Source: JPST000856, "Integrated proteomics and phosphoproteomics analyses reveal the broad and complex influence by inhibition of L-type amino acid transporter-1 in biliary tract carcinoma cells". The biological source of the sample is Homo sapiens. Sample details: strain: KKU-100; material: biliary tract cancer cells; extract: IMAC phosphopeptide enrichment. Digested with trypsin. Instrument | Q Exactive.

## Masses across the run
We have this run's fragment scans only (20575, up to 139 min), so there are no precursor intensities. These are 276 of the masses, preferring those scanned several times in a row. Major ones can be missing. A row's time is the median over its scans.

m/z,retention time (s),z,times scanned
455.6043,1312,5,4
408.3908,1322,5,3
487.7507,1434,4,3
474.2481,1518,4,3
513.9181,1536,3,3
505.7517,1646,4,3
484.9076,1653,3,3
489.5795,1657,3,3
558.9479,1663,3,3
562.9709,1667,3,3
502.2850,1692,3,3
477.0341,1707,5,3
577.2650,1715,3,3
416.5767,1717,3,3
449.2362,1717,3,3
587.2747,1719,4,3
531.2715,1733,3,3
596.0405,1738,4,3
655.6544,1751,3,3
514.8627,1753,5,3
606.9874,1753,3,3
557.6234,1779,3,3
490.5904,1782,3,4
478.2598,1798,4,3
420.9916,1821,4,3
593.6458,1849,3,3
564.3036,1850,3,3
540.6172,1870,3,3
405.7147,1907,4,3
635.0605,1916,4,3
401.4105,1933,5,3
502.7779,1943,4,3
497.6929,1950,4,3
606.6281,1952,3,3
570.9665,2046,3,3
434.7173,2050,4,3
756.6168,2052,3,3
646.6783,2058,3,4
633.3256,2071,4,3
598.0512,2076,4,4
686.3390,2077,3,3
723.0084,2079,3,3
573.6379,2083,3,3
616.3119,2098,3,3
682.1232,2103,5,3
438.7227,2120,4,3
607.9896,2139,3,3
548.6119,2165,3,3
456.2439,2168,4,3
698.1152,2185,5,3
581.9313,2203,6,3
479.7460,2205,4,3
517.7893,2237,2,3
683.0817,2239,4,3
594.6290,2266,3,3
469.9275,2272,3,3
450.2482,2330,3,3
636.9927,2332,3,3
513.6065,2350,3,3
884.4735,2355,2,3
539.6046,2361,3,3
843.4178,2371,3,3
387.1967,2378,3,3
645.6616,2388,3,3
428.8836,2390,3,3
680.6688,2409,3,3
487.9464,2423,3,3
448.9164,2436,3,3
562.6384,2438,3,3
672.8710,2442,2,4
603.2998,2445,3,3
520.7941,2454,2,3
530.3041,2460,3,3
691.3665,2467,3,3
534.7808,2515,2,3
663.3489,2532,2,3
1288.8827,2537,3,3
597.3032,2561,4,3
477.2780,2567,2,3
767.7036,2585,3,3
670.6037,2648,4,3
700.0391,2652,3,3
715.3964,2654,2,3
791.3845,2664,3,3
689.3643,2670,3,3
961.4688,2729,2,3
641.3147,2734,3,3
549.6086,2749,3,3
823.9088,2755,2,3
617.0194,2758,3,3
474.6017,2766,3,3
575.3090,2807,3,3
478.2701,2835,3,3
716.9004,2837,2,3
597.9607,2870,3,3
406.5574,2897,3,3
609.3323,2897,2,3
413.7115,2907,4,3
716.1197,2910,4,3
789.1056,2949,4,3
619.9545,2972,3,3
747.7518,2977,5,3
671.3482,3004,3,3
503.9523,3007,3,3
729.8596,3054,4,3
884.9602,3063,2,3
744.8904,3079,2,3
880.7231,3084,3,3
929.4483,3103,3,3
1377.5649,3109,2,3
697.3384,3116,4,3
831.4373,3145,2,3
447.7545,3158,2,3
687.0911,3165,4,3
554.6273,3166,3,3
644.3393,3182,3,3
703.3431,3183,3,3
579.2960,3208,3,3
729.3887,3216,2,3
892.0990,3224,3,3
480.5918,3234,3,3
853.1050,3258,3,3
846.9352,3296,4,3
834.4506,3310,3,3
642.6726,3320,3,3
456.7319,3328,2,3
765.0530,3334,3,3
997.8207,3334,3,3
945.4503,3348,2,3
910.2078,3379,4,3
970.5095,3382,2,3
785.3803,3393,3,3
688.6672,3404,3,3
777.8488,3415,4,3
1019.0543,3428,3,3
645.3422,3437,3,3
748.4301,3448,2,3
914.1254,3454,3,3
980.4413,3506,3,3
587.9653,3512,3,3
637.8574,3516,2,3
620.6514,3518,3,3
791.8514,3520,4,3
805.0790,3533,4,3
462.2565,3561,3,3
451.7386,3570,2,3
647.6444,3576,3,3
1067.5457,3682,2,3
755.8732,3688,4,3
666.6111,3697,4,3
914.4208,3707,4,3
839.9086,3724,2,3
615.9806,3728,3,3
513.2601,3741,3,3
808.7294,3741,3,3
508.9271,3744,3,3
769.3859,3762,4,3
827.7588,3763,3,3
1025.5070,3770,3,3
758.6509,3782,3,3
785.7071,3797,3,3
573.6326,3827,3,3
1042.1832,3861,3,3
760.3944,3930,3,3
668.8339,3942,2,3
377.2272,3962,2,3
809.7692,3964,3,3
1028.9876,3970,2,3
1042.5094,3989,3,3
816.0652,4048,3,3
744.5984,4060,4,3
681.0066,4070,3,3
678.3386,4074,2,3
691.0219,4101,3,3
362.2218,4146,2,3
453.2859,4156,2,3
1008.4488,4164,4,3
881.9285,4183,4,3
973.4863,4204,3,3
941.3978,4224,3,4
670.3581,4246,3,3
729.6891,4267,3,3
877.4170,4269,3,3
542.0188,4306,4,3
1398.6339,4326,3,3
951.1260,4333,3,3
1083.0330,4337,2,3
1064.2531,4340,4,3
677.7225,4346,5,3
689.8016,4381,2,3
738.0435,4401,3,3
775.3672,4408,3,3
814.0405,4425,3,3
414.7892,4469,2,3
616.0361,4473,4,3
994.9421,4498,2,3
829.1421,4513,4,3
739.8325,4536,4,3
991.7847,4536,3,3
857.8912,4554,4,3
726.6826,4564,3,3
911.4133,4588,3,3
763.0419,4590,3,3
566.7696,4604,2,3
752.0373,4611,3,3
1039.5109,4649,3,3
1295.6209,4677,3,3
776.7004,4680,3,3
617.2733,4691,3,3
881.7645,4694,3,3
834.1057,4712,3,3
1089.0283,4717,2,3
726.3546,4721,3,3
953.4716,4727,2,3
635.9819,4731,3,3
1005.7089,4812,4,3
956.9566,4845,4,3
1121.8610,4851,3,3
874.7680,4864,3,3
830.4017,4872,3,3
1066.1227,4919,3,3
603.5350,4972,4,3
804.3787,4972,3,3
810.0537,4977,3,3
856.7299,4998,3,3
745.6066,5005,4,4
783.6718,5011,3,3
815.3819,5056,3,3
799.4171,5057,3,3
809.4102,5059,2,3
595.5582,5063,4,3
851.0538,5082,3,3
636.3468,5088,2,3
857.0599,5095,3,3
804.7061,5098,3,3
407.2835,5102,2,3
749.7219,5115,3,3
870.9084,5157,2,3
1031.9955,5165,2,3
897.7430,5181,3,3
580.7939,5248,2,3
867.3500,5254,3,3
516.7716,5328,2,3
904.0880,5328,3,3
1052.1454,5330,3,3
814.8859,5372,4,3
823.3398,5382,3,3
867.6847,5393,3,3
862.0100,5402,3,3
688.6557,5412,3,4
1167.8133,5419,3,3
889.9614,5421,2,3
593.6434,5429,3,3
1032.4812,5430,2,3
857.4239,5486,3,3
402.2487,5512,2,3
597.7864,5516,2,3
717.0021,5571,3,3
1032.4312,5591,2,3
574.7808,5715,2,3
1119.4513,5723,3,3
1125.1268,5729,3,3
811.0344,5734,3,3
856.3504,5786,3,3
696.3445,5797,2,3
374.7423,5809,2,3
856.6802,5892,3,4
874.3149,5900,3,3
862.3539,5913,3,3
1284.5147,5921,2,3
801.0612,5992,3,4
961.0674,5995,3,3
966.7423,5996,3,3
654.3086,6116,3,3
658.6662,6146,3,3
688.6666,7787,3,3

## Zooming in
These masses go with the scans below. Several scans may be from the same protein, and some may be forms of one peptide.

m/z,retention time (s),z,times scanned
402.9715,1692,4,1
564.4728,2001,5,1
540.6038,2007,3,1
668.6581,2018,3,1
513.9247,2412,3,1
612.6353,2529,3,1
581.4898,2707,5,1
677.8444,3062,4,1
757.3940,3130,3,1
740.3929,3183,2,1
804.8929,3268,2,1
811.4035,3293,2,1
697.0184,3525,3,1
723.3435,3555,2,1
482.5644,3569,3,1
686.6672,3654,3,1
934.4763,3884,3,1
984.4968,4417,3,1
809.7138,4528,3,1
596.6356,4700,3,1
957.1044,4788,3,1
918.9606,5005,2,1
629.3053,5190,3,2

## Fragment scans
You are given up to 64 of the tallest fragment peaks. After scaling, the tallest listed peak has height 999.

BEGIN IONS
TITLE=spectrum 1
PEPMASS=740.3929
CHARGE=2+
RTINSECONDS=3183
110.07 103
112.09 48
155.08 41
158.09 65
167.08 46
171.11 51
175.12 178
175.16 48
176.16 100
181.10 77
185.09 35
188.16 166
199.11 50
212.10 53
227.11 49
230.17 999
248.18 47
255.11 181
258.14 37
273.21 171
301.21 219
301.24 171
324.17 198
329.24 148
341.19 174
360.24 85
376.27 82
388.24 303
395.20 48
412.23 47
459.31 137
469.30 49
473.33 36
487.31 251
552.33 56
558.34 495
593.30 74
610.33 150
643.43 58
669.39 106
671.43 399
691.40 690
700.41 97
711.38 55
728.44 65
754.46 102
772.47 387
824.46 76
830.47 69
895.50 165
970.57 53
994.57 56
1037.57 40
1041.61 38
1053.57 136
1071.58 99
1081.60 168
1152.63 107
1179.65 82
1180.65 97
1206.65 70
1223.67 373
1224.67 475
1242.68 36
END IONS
Proposed sequence: (tmt)-ASVALTPTAPS(ph)R
P(correct): 0.99
Peak assignments: 112.09 is Imm-R-NH3, 158.09 is y1-NH3, 171.11 is int VA, 175.12 is y1, 181.10 is int TP-H2O, 199.11 is int TP, 230.17 is intact tag, 258.14 is int SVA, 273.21 is a1, 301.21 is b1, 341.19 is y3-H3PO4, 360.24 is a2, 388.24 is b2, 412.23 is y4-H3PO4, 459.31 is a3, 469.30 is b3-H2O, 487.31 is b3, 558.34 is b4, 610.33 is y6-H3PO4, 643.43 is a5, 671.43 is b5, 691.40 is prec-H3PO4²⁺, 711.38 is y7-H3PO4, 754.46 is b6-H2O, 772.47 is b6, 824.46 is y8-H3PO4, 895.50 is y9-H3PO4, 970.57 is b8, 994.57 is y10-H3PO4, 1041.61 is b9, 1081.60 is y11-H3PO4

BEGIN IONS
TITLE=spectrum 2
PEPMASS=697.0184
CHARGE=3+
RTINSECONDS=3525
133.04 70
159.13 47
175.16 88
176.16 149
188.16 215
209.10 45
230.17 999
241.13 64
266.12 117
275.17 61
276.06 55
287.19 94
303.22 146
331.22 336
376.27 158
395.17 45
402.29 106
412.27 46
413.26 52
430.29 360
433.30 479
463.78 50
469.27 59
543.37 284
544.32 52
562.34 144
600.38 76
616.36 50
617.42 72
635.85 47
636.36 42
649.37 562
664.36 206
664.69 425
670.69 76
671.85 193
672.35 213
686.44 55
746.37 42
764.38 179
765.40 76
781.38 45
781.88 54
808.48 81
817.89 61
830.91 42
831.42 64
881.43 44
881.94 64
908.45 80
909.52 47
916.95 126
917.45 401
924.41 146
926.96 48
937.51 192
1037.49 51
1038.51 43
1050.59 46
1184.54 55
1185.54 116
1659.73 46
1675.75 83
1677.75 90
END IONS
Proposed sequence: (tmt)-TVLGS(ph)RELC(cam)DSEGK(tmt)
P(correct): 0.99
Peak assignments: 133.04 is Imm-C(cam), 230.17 is intact tag, 276.06 is int C(cam)D, 303.22 is a1, 331.22 is b1, 376.27 is y1, 402.29 is a2, 412.27 is b2-H2O, 413.26 is b6-H3PO4²⁺, 430.29 is b2, 433.30 is y2, 543.37 is b3, 544.32 is y3-H2O, 562.34 is y3, 649.37 is y4, 664.36 is prec-H3PO4³⁺, 664.69 is prec-H3PO4³⁺+i, 671.85 is b10-H3PO4²⁺, 672.35 is b10-H3PO4²⁺+i

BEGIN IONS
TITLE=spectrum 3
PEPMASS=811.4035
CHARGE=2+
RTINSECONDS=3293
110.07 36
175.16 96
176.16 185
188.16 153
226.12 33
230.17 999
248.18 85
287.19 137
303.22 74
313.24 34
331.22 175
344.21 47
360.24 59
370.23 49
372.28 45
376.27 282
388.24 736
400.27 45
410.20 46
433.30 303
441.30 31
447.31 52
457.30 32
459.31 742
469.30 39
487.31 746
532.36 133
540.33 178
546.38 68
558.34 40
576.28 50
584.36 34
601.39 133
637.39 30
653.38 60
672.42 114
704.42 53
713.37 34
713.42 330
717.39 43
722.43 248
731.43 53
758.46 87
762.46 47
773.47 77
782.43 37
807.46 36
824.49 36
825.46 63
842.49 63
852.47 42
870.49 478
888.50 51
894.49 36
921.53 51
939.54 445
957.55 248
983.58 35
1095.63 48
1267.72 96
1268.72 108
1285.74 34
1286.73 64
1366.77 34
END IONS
Proposed sequence: (tmt)-TGVPS(ph)TAS(ph)VGK(tmt)
P(correct): 0.98
Peak assignments: 230.17 is intact tag, 303.22 is a1, 331.22 is b1, 360.24 is a2, 370.23 is b2-H2O, 376.27 is y1, 388.24 is b2, 433.30 is y2, 459.31 is a3, 469.30 is b3-H2O, 487.31 is b3, 532.36 is y3, 584.36 is b4, 601.39 is y4-H3PO4, 653.38 is b5-H3PO4, 672.42 is y5-H3PO4, 773.47 is y6-H3PO4, 825.46 is b7-H3PO4

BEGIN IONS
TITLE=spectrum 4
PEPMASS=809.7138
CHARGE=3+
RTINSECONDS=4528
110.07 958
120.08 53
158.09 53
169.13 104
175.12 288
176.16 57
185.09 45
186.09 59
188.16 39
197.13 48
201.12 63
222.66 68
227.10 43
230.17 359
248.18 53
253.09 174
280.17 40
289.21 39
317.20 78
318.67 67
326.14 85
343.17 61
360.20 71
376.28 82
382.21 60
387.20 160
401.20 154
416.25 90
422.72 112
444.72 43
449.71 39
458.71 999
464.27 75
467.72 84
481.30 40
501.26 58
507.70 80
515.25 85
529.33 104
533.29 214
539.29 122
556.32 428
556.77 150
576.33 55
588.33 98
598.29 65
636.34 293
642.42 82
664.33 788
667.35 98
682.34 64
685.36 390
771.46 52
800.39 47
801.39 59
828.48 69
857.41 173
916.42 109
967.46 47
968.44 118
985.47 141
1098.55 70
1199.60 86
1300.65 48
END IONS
Proposed sequence: (tmt)-SFS(ph)MHDLTTIQGDEPVGQR
P(correct): 0.90
Peak assignments: 110.07 is Imm-H, 120.08 is Imm-F, 158.09 is y1-NH3, 169.13 is int PV-CO, 175.12 is y1, 186.09 is int QG, 197.13 is int PV, 227.10 is int EP, 230.17 is intact tag, 253.09 is int HD, 289.21 is a1, 317.20 is b1, 343.17 is y3-NH3, 360.20 is y3, 382.21 is int PVGQ, 401.20 is b5-H3PO4²⁺, 458.71 is b6-H3PO4²⁺, 464.27 is b2, 507.70 is b6²⁺, 515.25 is b7-H3PO4²⁺, 533.29 is b3-H3PO4, 539.29 is y5-NH3, 556.32 is y5, 664.33 is b4-H3PO4, 667.35 is y6-H2O, 685.36 is y6, 800.39 is y7, 801.39 is b5-H3PO4, 857.41 is y8, 916.42 is b6-H3PO4, 967.46 is y9-H2O, 968.44 is y9-NH3, 985.47 is y9, 1098.55 is y10, 1199.60 is y11, 1300.65 is y12

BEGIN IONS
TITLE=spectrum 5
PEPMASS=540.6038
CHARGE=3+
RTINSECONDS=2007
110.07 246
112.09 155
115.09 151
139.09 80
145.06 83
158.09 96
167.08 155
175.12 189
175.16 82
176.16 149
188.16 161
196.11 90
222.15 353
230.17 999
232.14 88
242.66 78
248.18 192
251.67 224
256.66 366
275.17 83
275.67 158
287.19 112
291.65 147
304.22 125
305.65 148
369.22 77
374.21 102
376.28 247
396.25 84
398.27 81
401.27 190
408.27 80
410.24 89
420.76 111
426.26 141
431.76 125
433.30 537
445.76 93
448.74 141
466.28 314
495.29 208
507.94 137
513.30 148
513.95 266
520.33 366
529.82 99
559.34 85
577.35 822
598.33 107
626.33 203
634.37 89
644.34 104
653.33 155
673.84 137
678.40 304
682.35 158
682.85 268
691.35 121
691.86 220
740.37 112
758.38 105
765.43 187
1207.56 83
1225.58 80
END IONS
Proposed sequence: (tmt)-GRS(ph)MNSTGSGK(tmt)
P(correct): 0.80
Other possibilities: (tmt)-GRSMNS(ph)TGSGK(tmt) [0.15]
Too few site-determining ions to place the modification firmly.
Peak assignments (first sequence): 112.09 is Imm-R-NH3, 222.15 is b2²⁺, 230.17 is intact tag, 256.66 is b3-H3PO4²⁺, 287.19 is b1, 305.65 is b3²⁺, 374.21 is y6-H2O²⁺, 376.28 is y1, 426.26 is b2-NH3, 433.30 is y2, 507.94 is prec-H3PO4³⁺, 520.33 is y3, 559.34 is y4-H2O, 577.35 is y4, 678.40 is y5, 765.43 is y6

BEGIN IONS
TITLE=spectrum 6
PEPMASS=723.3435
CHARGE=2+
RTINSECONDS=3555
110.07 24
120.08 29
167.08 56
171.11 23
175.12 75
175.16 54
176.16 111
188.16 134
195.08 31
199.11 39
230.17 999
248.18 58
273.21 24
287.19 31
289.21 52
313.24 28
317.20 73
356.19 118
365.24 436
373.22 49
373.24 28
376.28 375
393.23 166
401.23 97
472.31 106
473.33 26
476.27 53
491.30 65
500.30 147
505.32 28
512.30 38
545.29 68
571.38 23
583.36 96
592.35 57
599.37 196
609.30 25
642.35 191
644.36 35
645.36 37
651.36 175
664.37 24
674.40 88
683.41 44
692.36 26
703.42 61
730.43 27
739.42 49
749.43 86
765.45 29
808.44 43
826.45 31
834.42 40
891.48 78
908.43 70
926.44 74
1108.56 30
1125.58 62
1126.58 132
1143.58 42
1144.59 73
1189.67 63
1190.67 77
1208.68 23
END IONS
Proposed sequence: (tmt)-YM(ox)S(ph)FTDK(tmt)
P(correct): 0.99
Peak assignments: 120.08 is Imm-F, 230.17 is intact tag, 365.24 is a1, 376.28 is y1, 393.23 is b1, 476.27 is b2-CH4SO, 491.30 is y2, 592.35 is y3, 739.42 is y4, 808.44 is y5-H3PO4

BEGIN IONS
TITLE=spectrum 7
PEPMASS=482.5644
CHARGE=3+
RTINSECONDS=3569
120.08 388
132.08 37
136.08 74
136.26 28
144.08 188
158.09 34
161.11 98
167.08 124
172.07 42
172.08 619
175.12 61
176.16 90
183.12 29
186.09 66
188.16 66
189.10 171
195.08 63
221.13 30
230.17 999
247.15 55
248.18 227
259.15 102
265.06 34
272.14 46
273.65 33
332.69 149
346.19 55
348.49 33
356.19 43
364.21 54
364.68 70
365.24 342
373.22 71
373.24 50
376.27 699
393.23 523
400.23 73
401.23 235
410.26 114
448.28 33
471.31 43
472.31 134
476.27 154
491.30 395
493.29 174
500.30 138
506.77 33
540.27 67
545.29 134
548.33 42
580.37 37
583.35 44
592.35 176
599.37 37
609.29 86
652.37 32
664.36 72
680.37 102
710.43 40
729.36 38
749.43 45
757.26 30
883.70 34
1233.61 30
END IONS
The same neutral mass as scan 6, in a different charge state and at about the same time. Shared peaks include scan 6's b1, y1, y2 and y3.
Proposed sequence: (tmt)-YM(ox)S(ph)FTDK(tmt)
P(correct): 0.99
Peak assignments: 120.08 is Imm-F, 136.08 is Imm-Y, 230.17 is intact tag, 365.24 is a1, 376.27 is y1, 393.23 is b1, 476.27 is b2-CH4SO, 491.30 is y2, 540.27 is b2, 592.35 is y3, 609.29 is b3-H3PO4

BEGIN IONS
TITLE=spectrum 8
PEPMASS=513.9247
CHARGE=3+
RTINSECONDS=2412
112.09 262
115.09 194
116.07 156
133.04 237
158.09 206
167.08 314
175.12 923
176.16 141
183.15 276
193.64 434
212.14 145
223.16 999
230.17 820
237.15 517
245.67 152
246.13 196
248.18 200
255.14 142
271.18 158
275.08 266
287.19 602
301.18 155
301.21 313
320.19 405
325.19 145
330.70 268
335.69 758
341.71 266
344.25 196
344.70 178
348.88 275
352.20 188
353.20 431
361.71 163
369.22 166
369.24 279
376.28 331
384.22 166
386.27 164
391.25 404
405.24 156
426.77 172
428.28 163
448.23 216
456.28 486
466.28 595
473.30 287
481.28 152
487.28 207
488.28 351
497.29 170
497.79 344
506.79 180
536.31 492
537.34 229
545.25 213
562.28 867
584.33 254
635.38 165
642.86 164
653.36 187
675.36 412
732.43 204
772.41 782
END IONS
Proposed sequence: (tmt)-RSQS(ph)PINC(cam)IR
P(correct): 0.99
Peak assignments: 112.09 is Imm-R-NH3, 133.04 is Imm-C(cam), 158.09 is y1-NH3, 175.12 is y1, 193.64 is b1²⁺, 230.17 is intact tag, 237.15 is b2²⁺, 271.18 is y2-NH3, 301.18 is b3²⁺, 325.19 is int PIN, 335.69 is b4-H3PO4²⁺, 384.22 is b5-H3PO4²⁺, 386.27 is b1, 448.23 is y3, 456.28 is b2-NH3, 473.30 is b2, 497.79 is b7-H3PO4²⁺, 545.25 is y4-NH3, 562.28 is y4, 584.33 is b3-NH3, 675.36 is y5, 772.41 is y6

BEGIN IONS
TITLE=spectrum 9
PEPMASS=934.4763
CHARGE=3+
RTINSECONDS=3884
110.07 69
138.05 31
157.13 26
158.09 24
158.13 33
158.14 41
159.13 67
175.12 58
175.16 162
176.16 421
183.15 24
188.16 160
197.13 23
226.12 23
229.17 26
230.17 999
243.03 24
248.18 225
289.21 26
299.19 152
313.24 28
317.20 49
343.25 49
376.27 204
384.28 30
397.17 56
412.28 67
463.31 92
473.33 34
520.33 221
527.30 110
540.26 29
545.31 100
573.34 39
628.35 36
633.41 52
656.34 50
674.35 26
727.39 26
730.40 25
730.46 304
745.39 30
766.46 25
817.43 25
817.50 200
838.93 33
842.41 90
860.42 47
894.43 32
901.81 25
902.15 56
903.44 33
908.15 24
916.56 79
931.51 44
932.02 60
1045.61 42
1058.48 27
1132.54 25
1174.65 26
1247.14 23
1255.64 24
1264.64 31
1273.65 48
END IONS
Proposed sequence: (tmt)-SLDEADS(ph)ENK(tmt)EEVSPLGSK(tmt)
P(correct): 0.75
Other possibilities: (tmt)-S(ph)LDEADSENK(tmt)EEVSPLGSK(tmt) [0.20]
Too few site-determining ions to place the modification firmly.
Peak assignments (first sequence): 230.17 is intact tag, 289.21 is a1, 317.20 is b1, 376.27 is y1, 412.28 is b2-H2O, 463.31 is y2, 520.33 is y3, 527.30 is b3-H2O, 545.31 is b3, 633.41 is y4, 656.34 is b4-H2O, 674.35 is b4, 730.46 is y5, 745.39 is b5, 766.46 is y10²⁺, 817.50 is y6, 842.41 is b6-H2O, 860.42 is b6, 894.43 is b12-H3PO4²⁺, 901.81 is prec-H3PO4³⁺, 902.15 is prec-H3PO4³⁺+i, 916.56 is y7, 1045.61 is y8, 1058.48 is b8-H3PO4, 1132.54 is b16-H2O²⁺, 1174.65 is y9

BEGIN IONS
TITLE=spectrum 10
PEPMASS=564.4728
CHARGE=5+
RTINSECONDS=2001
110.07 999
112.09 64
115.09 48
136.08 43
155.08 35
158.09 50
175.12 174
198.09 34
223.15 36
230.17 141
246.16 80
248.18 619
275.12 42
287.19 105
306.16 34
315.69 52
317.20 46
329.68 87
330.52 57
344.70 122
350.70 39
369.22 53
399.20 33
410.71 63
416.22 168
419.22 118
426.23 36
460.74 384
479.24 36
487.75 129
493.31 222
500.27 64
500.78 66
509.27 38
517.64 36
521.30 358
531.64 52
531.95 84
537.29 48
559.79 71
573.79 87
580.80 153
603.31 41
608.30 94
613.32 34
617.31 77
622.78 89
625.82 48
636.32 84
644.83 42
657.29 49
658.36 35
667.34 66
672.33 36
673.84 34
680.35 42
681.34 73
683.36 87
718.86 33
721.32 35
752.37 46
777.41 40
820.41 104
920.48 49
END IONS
Proposed sequence: (tmt)-TSNRYS(ph)PESQAQSVHHQRPGSR
P(correct): 0.98
Peak assignments: 110.07 is Imm-H, 112.09 is Imm-R-NH3, 136.08 is Imm-Y, 155.08 is int PG, 158.09 is y1-NH3, 175.12 is y1, 230.17 is intact tag, 275.12 is int HH, 344.70 is b4²⁺, 350.70 is y6²⁺, 399.20 is y4-NH3, 410.71 is y7-NH3²⁺, 416.22 is y4, 419.22 is y7²⁺, 426.23 is b5²⁺, 460.74 is b6-H3PO4²⁺, 479.24 is y8-NH3²⁺, 487.75 is y8²⁺, 509.27 is b7-H3PO4²⁺, 537.29 is y9²⁺, 573.79 is b8-H3PO4²⁺, 580.80 is y10²⁺, 617.31 is b9-H3PO4²⁺, 622.78 is b8²⁺, 636.32 is y11-NH3²⁺, 644.83 is y11²⁺, 657.29 is b9-H2O²⁺, 680.35 is y12²⁺, 681.34 is b10-H3PO4²⁺, 683.36 is y6-NH3, 721.32 is b10-H2O²⁺, 820.41 is y7-NH3, 920.48 is b6-H3PO4

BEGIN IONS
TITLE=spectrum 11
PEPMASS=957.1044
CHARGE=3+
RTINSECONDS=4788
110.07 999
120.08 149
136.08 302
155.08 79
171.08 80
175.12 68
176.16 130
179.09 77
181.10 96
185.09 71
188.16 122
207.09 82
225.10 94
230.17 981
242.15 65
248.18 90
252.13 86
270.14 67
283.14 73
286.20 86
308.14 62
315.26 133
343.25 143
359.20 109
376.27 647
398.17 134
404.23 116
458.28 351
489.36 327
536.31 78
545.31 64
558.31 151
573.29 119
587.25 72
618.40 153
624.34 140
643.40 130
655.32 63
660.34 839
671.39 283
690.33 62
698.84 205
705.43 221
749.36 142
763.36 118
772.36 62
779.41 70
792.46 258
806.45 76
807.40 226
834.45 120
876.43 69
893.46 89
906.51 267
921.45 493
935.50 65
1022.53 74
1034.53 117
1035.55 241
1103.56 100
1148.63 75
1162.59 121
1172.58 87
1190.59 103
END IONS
Proposed sequence: (tmt)-LDSDFNIS(ph)SHS(ph)ELENSSELK(tmt)
P(correct): 0.60
Other possibilities: (tmt)-LDSDFNISS(ph)HS(ph)ELENSSELK(tmt) [0.30]; (tmt)-LDSDFNIS(ph)S(ph)HSELENSSELK(tmt) [0.10]
Too few site-determining ions to place the modification firmly.
Peak assignments (first sequence): 110.07 is Imm-H, 120.08 is Imm-F, 207.09 is int SH-H2O, 225.10 is int SH, 230.17 is intact tag, 315.26 is a1, 343.25 is b1, 376.27 is y1, 458.28 is b2, 489.36 is y2, 545.31 is b3, 618.40 is y3, 660.34 is b4, 705.43 is y4, 779.41 is a5, 792.46 is y5, 807.40 is b5, 893.46 is a6, 906.51 is y6, 921.45 is b6, 1034.53 is b7, 1035.55 is y7, 1103.56 is b8-H3PO4, 1148.63 is y8, 1190.59 is b9-H3PO4

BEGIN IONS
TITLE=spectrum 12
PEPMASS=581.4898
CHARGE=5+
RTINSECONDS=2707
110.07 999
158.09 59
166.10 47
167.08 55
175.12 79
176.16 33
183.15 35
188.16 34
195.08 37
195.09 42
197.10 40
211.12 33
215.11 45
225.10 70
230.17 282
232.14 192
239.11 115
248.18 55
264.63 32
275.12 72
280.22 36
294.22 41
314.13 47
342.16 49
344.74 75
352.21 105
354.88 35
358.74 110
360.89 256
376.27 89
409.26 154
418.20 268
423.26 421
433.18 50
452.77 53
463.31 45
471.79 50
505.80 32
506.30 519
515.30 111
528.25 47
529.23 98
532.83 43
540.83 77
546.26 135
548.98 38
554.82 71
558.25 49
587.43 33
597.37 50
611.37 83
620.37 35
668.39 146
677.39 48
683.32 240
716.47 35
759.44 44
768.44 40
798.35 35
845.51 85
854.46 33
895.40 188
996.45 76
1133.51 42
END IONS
Proposed sequence: (tmt)-K(tmt)EEPS(ph)PLNLSHHTPDHQGEGR
P(correct): 0.95
Peak assignments: 110.07 is Imm-H, 158.09 is y1-NH3, 175.12 is y1, 197.10 is int SH-CO, 211.12 is int HT-CO, 215.11 is y2-NH3, 225.10 is int SH, 230.17 is intact tag, 232.14 is y2, 239.11 is int HT, 264.63 is y5-H2O²⁺, 275.12 is int HH, 294.22 is b1²⁺, 314.13 is int TPD, 342.16 is y6²⁺, 358.74 is b2²⁺, 418.20 is y4, 423.26 is b3²⁺, 471.79 is b4²⁺, 506.30 is b5-H3PO4²⁺, 528.25 is y5-H2O, 529.23 is y5-NH3, 546.26 is y5, 554.82 is b6-H3PO4²⁺, 558.25 is y10-H2O²⁺, 587.43 is b1, 611.37 is b7-H3PO4²⁺, 668.39 is b8-H3PO4²⁺, 683.32 is y6, 716.47 is b2, 768.44 is b10-H3PO4²⁺, 798.35 is y7, 845.51 is b3, 895.40 is y8, 996.45 is y9, 1133.51 is y10

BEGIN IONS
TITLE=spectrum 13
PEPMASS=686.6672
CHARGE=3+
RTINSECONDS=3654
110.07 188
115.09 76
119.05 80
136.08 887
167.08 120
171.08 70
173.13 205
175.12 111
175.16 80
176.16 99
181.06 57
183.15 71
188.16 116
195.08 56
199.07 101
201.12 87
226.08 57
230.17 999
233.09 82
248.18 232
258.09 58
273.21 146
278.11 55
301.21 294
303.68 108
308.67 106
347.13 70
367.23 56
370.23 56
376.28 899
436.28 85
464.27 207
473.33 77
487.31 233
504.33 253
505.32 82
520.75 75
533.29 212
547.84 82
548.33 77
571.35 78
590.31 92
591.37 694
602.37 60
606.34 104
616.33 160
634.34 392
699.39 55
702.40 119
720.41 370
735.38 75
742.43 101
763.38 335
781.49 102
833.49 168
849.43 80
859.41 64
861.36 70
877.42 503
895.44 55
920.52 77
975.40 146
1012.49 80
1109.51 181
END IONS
Proposed sequence: (tmt)-AYS(ph)TENYSLESQK(tmt)
P(correct): 0.85
Other possibilities: (tmt)-AYST(ph)ENYSLESQK(tmt) [0.10]
Too few site-determining ions to place the modification firmly.
Peak assignments (first sequence): 136.08 is Imm-Y, 173.13 is int SL-CO, 201.12 is int SL, 230.17 is intact tag, 273.21 is a1, 278.11 is int NY, 301.21 is b1, 376.28 is y1, 436.28 is a2, 464.27 is b2, 487.31 is y2-NH3, 504.33 is y2, 533.29 is b3-H3PO4, 590.31 is y8-H2O²⁺, 591.37 is y3, 634.34 is b4-H3PO4, 702.40 is y4-H2O, 720.41 is y4, 763.38 is b5-H3PO4, 833.49 is y5, 861.36 is b5, 877.42 is b6-H3PO4, 920.52 is y6, 975.40 is b6

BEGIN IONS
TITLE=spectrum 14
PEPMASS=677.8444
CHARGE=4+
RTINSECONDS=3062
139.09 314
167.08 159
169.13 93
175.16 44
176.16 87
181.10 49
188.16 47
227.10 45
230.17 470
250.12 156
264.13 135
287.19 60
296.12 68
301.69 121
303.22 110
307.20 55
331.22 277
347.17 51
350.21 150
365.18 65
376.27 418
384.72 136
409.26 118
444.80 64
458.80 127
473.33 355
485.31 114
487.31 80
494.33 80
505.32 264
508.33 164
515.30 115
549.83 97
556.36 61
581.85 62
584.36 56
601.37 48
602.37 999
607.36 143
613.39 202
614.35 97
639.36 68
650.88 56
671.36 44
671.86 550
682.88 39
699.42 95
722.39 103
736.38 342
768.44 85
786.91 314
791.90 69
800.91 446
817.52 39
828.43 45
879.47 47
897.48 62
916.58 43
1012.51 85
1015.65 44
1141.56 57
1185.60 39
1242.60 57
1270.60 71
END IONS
Proposed sequence: (tmt)-K(tmt)TEVVM(ox)NSQQT(ph)PVGT(ph)PK(tmt) selected as M+1
P(correct): 0.60
Peak assignments: 230.17 is intact tag, 307.20 is y4-H3PO4²⁺, 376.27 is y1, 409.26 is b3²⁺, 458.80 is b4²⁺, 473.33 is y2, 508.33 is b5²⁺, 556.36 is y3-H3PO4, 581.85 is b6²⁺, 613.39 is y4-H3PO4, 817.52 is b3, 916.58 is b4, 1015.65 is b5

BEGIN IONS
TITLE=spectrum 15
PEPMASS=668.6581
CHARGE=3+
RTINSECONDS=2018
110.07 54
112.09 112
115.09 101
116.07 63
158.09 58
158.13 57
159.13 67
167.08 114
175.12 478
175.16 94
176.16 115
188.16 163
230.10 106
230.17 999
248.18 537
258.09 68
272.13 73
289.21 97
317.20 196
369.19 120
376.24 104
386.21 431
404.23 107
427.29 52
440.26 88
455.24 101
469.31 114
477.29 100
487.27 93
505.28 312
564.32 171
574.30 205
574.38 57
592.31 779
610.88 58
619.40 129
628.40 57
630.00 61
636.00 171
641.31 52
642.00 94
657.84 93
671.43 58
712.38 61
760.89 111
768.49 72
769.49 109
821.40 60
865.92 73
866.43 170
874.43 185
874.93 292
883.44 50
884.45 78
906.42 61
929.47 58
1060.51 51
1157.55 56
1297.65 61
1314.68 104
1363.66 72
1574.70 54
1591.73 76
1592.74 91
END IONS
Proposed sequence: (tmt)-SSTSPC(cam)GTSK(tmt)S(ph)PNR
P(correct): 0.95
Peak assignments: 112.09 is Imm-R-NH3, 158.09 is y1-NH3, 175.12 is y1, 230.10 is int PC(cam)-CO, 230.17 is intact tag, 258.09 is int PC(cam), 272.13 is y2-NH3, 289.21 is a1, 317.20 is b1, 369.19 is y3-NH3, 376.24 is a2, 386.21 is y3, 404.23 is b2, 455.24 is y4-H3PO4, 477.29 is a3, 487.27 is b3-H2O, 505.28 is b3, 564.32 is a4, 574.30 is b4-H2O, 592.31 is b4, 636.00 is prec-H3PO4³⁺, 657.84 is y10-H3PO4²⁺, 760.89 is b11-H3PO4²⁺, 906.42 is b7, 1314.68 is y10-H3PO4

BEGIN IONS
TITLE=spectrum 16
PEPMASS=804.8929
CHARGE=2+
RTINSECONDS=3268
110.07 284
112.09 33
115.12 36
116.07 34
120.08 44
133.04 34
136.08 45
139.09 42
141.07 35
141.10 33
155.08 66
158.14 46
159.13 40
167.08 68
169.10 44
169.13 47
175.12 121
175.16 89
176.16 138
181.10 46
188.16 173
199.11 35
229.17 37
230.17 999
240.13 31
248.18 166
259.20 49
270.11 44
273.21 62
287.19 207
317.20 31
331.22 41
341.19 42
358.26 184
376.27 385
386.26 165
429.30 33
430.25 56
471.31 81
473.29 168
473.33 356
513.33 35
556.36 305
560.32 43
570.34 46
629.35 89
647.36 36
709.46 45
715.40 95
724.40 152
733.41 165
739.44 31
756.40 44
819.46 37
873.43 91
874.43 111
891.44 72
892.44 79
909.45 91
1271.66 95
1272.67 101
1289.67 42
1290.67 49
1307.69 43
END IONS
Proposed sequence: (tmt)-GVSSS(ph)FDM(ox)PK(tmt)
P(correct): 0.95
Peak assignments: 120.08 is Imm-F, 230.17 is intact tag, 259.20 is a1, 287.19 is b1, 358.26 is a2, 376.27 is y1, 386.26 is b2, 473.29 is b3, 473.33 is y2, 556.36 is y3-CH4SO, 560.32 is b4, 629.35 is b5-H3PO4, 891.44 is b7-H3PO4, 892.44 is b7-H3PO4+i

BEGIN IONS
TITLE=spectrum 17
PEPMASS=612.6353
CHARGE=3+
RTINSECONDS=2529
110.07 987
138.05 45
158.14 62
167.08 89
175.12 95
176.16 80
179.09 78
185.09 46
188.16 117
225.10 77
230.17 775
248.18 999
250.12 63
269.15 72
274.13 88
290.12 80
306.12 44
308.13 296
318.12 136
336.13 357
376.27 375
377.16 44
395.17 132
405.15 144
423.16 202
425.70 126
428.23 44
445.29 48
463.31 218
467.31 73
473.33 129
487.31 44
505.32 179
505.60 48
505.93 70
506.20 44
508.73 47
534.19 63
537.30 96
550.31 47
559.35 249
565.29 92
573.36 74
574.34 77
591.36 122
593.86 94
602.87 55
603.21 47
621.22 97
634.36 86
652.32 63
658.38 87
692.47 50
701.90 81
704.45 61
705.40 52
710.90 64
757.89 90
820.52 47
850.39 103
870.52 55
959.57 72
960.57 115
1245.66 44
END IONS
Proposed sequence: not identified

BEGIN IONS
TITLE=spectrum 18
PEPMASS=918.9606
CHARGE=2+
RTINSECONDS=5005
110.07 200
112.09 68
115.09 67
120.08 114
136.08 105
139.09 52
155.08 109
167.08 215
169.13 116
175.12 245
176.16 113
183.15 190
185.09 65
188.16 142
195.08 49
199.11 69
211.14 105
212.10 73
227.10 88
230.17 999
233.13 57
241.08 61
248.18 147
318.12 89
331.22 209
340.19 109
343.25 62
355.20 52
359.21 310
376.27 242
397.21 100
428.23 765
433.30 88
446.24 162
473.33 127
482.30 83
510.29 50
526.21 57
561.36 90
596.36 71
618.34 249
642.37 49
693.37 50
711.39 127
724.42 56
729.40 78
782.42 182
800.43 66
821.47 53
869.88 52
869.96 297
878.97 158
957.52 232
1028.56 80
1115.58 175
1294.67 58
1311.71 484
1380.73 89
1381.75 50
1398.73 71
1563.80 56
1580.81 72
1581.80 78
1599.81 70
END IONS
Proposed sequence: (tmt)-ES(ph)PVSAPLEGLIC(cam)R
P(correct): 0.98
Peak assignments: 112.09 is Imm-R-NH3, 175.12 is y1, 183.15 is int PL-CO, 211.14 is int PL, 230.17 is intact tag, 318.12 is y2-NH3, 331.22 is a1, 340.19 is int PLE, 355.20 is int PVSA, 359.21 is b1, 397.21 is int PLEG, 428.23 is b2-H3PO4, 510.29 is int PLEGL, 526.21 is b2, 618.34 is y5, 711.39 is b5-H3PO4, 782.42 is b6-H3PO4, 869.96 is prec-H3PO4²⁺, 957.52 is y8, 1028.56 is y9, 1115.58 is y10, 1294.67 is y12-NH3, 1311.71 is y12, 1380.73 is y13-H3PO4

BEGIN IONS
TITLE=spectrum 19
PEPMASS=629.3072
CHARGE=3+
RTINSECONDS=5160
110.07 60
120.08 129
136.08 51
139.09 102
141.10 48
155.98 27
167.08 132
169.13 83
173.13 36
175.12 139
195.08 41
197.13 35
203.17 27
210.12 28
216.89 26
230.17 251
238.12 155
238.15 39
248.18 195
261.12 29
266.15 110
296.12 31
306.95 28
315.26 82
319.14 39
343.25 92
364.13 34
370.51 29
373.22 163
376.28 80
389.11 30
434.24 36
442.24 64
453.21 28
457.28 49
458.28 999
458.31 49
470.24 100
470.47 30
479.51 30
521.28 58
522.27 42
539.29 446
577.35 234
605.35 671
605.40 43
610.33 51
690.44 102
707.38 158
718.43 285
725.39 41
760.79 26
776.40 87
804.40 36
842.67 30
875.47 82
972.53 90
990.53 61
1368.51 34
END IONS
Proposed sequence: (tmt)-IDFIPVS(ph)PAPS(ph)PTR
P(correct): 0.99
Peak assignments: 120.08 is Imm-F, 169.13 is int PV-CO, 175.12 is y1, 197.13 is int PV, 230.17 is intact tag, 266.15 is int PAP, 315.26 is a1, 319.14 is y5²⁺, 343.25 is b1, 364.13 is int PVS(ph), 373.22 is y3, 442.24 is y4-H3PO4, 457.28 is int FIPV, 458.28 is b2, 539.29 is y5-H3PO4, 577.35 is a3, 605.35 is b3, 610.33 is y6-H3PO4, 690.44 is a4, 707.38 is y7-H3PO4, 718.43 is b4

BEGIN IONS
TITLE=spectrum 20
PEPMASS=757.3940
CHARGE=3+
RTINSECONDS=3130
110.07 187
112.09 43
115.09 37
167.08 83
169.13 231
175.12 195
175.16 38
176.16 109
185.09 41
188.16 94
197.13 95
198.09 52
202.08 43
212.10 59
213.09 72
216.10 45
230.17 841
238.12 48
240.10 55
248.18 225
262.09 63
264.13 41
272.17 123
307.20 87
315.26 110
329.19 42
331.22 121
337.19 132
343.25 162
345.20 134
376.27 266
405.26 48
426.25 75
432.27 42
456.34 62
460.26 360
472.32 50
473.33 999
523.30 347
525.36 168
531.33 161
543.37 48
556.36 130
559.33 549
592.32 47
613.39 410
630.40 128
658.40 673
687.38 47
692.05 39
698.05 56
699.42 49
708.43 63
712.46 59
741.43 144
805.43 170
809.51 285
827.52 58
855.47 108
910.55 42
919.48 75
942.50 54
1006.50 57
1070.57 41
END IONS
Proposed sequence: (tmt)-TEVVM(ox)NSQQTPVGT(ph)PK(tmt)
P(correct): 0.90
Peak assignments: 169.13 is int PV-CO, 197.13 is int PV, 198.09 is int SQ-H2O, 202.08 is int NS, 216.10 is int SQ, 230.17 is intact tag, 262.09 is int M(ox)N, 307.20 is y4-H3PO4²⁺, 331.22 is b1, 376.27 is y1, 405.26 is y6-H3PO4²⁺, 432.27 is a2, 460.26 is b2, 473.33 is y2, 531.33 is a3, 556.36 is y3-H3PO4, 559.33 is b3, 613.39 is y4-H3PO4, 630.40 is a4, 658.40 is b4, 712.46 is y5-H3PO4, 741.43 is b5-CH4SO, 805.43 is b5, 809.51 is y6-H3PO4, 855.47 is b6-CH4SO, 910.55 is y7-H3PO4, 919.48 is b6, 942.50 is b7-CH4SO, 1006.50 is b7, 1070.57 is b8-CH4SO

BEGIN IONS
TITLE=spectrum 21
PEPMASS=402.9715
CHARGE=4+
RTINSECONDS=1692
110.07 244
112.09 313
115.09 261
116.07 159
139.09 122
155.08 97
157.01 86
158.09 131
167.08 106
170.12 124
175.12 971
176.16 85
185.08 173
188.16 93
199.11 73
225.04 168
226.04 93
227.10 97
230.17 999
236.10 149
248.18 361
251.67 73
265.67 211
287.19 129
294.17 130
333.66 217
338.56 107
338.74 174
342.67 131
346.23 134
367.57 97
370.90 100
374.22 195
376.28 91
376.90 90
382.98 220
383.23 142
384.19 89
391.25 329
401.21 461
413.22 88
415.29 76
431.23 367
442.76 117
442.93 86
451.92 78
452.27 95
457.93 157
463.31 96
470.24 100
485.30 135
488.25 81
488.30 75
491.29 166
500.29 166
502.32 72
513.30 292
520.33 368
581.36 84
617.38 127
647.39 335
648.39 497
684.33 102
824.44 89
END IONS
Proposed sequence: (tmt)-GSRPGK(tmt)S(ph)PER
P(correct): 0.99
Peak assignments: 112.09 is Imm-R-NH3, 158.09 is y1-NH3, 175.12 is y1, 230.17 is intact tag, 265.67 is b3²⁺, 287.19 is b1, 346.23 is a2, 374.22 is b2, 384.19 is y3-NH3, 401.21 is y3, 442.76 is y6-H3PO4²⁺, 470.24 is y4-H3PO4, 491.29 is y7-H3PO4²⁺, 513.30 is b3-NH3

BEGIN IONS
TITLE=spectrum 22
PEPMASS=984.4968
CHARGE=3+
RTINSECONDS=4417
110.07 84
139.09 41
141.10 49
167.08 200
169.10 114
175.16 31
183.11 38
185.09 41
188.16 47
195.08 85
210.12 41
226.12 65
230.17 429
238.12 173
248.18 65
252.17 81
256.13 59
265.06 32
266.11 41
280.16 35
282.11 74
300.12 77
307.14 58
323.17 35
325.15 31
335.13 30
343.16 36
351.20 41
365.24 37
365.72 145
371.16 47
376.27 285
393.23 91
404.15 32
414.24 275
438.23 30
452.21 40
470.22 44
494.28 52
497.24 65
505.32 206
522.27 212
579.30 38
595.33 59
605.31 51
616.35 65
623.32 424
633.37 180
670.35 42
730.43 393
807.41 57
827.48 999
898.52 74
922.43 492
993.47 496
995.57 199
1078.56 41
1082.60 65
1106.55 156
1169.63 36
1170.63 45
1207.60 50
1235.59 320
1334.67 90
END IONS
Proposed sequence: (tmt)-YETPSDAIEVIS(ph)PASSPAPPQEK(tmt)
P(correct): 0.95
Peak assignments: 141.10 is int PA-CO, 167.08 is int PS-H2O, 169.10 is int PA, 185.09 is int PS, 226.12 is int PQ, 230.17 is intact tag, 238.12 is int PAS-H2O, 256.13 is int PAS, 265.06 is int S(ph)P, 282.11 is int PSD-H2O, 300.12 is int PSD, 323.17 is int PPQ, 343.16 is int PASS, 365.24 is a1, 365.72 is y4²⁺, 371.16 is int PSDA, 376.27 is y1, 393.23 is b1, 414.24 is y5²⁺, 452.21 is int PPQE, 494.28 is a2, 505.32 is y2, 522.27 is b2, 595.33 is a3, 605.31 is b3-H2O, 616.35 is y3-NH3, 623.32 is b3, 633.37 is y3, 730.43 is y4, 807.41 is b5, 827.48 is y5, 898.52 is y6, 922.43 is b6, 993.47 is b7, 995.57 is y7, 1078.56 is a8, 1082.60 is y8, 1106.55 is b8, 1169.63 is y9, 1207.60 is a9, 1235.59 is b9, 1334.67 is b10

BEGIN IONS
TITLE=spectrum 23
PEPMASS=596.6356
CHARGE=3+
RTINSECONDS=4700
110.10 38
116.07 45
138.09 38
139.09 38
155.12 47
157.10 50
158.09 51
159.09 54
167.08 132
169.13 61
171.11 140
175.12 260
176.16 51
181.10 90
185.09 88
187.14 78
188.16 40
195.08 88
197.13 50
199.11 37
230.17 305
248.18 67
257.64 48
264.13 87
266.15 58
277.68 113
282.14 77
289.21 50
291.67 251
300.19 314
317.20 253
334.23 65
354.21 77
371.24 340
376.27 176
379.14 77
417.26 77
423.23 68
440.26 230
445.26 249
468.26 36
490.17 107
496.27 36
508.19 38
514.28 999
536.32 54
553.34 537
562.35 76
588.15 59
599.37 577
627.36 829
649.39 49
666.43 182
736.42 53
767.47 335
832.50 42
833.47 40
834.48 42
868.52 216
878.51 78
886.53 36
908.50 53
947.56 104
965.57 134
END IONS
Proposed sequence: (tmt)-SQS(ph)LPTTLLS(ph)PVR
P(correct): 0.99
Peak assignments: 158.09 is y1-NH3, 169.13 is int PV-CO, 171.11 is int PT-CO, 175.12 is y1, 181.10 is int PT-H2O, 197.13 is int PV, 199.11 is int PT, 230.17 is intact tag, 289.21 is a1, 317.20 is b1, 354.21 is y3-NH3, 371.24 is y3, 417.26 is a2, 440.26 is y4-H3PO4, 445.26 is b2, 514.28 is b3-H3PO4, 553.34 is y5-H3PO4, 627.36 is b4-H3PO4, 666.43 is y6-H3PO4, 767.47 is y7-H3PO4, 868.52 is y8-H3PO4, 965.57 is y9-H3PO4

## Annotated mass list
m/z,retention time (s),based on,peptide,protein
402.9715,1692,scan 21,(tmt)-GSRPGK(tmt)S(ph)PER,NCOR1
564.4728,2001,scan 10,(tmt)-TSNRYS(ph)PESQAQSVHHQRPGSR,NCOR1
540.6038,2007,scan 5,(tmt)-GRS(ph)MNSTGSGK(tmt) (site uncertain),ITPRID2
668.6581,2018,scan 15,(tmt)-SSTSPC(cam)GTSK(tmt)S(ph)PNR,NCOR1
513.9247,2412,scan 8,(tmt)-RSQS(ph)PINC(cam)IR,PABIR1
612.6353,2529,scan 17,no label,-
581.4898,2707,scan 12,(tmt)-K(tmt)EEPS(ph)PLNLSHHTPDHQGEGR,ATXN1L
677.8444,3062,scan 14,(tmt)-K(tmt)TEVVM(ox)NSQQT(ph)PVGT(ph)PK(tmt) selected as M+1 (uncertain),"PALM, if the peptide is right"
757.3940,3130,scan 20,(tmt)-TEVVM(ox)NSQQTPVGT(ph)PK(tmt),PALM
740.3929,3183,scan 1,(tmt)-ASVALTPTAPS(ph)R,ITPRID2
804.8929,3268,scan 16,(tmt)-GVSSS(ph)FDM(ox)PK(tmt),FGD6
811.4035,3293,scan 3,(tmt)-TGVPS(ph)TAS(ph)VGK(tmt),ITPRID2
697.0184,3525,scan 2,(tmt)-TVLGS(ph)RELC(cam)DSEGK(tmt),ATXN1L
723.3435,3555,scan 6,(tmt)-YM(ox)S(ph)FTDK(tmt),PAK1
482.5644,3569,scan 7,(tmt)-YM(ox)S(ph)FTDK(tmt),PAK1
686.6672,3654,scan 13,(tmt)-AYS(ph)TENYSLESQK(tmt) (site uncertain),FGD6
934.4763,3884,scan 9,(tmt)-SLDEADS(ph)ENK(tmt)EEVSPLGSK(tmt) (site uncertain),FGD6
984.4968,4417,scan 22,(tmt)-YETPSDAIEVIS(ph)PASSPAPPQEK(tmt),NCOR1
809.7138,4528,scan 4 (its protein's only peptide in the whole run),(tmt)-SFS(ph)MHDLTTIQGDEPVGQR,REEP3 (rests on one peptide)
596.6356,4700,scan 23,(tmt)-SQS(ph)LPTTLLS(ph)PVR,ITPRID2
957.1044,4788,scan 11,(tmt)-LDSDFNIS(ph)SHS(ph)ELENSSELK(tmt) (site uncertain),ITPRID2
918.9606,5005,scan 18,(tmt)-ES(ph)PVSAPLEGLIC(cam)R,NCOR1
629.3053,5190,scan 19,(tmt)-IDFIPVS(ph)PAPS(ph)PTR,PABIR1

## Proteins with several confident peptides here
- Scans 1, 3, 5, 11 and 23: 5 peptides of Protein ITPRID2 (ITPRID2, P28290). These scans cover residues 151-161, 417-436, 737-749, 1127-1137 and 1151-1162 of its 1259 residues.
- Scans 2 and 12: 2 peptides of Ataxin-1-like (ATXN1L, P0C7T5). These scans cover residues 357-377 and 611-624 of its 689 residues.
- Scans 8 and 19: 2 peptides of PPP2R1A-PPP2R2A-interacting phosphatase regulator 1 (PABIR1, Q96E09). These scans cover residues 137-150 and 186-195 of its 287 residues.
- Scans 9, 13 and 16: 3 peptides of FYVE, RhoGEF and PH domain-containing protein 6 (FGD6, Q6ZV73). These scans cover residues 550-559, 690-702 and 1197-1215 of its 1430 residues.
- Scans 10, 15, 18, 21 and 22: 5 peptides of Nuclear receptor corepressor 1 (NCOR1, O75376). These scans cover residues 989-1002, 1262-1275, 1966-1988, 2097-2118 and 2130-2139 of its 2440 residues.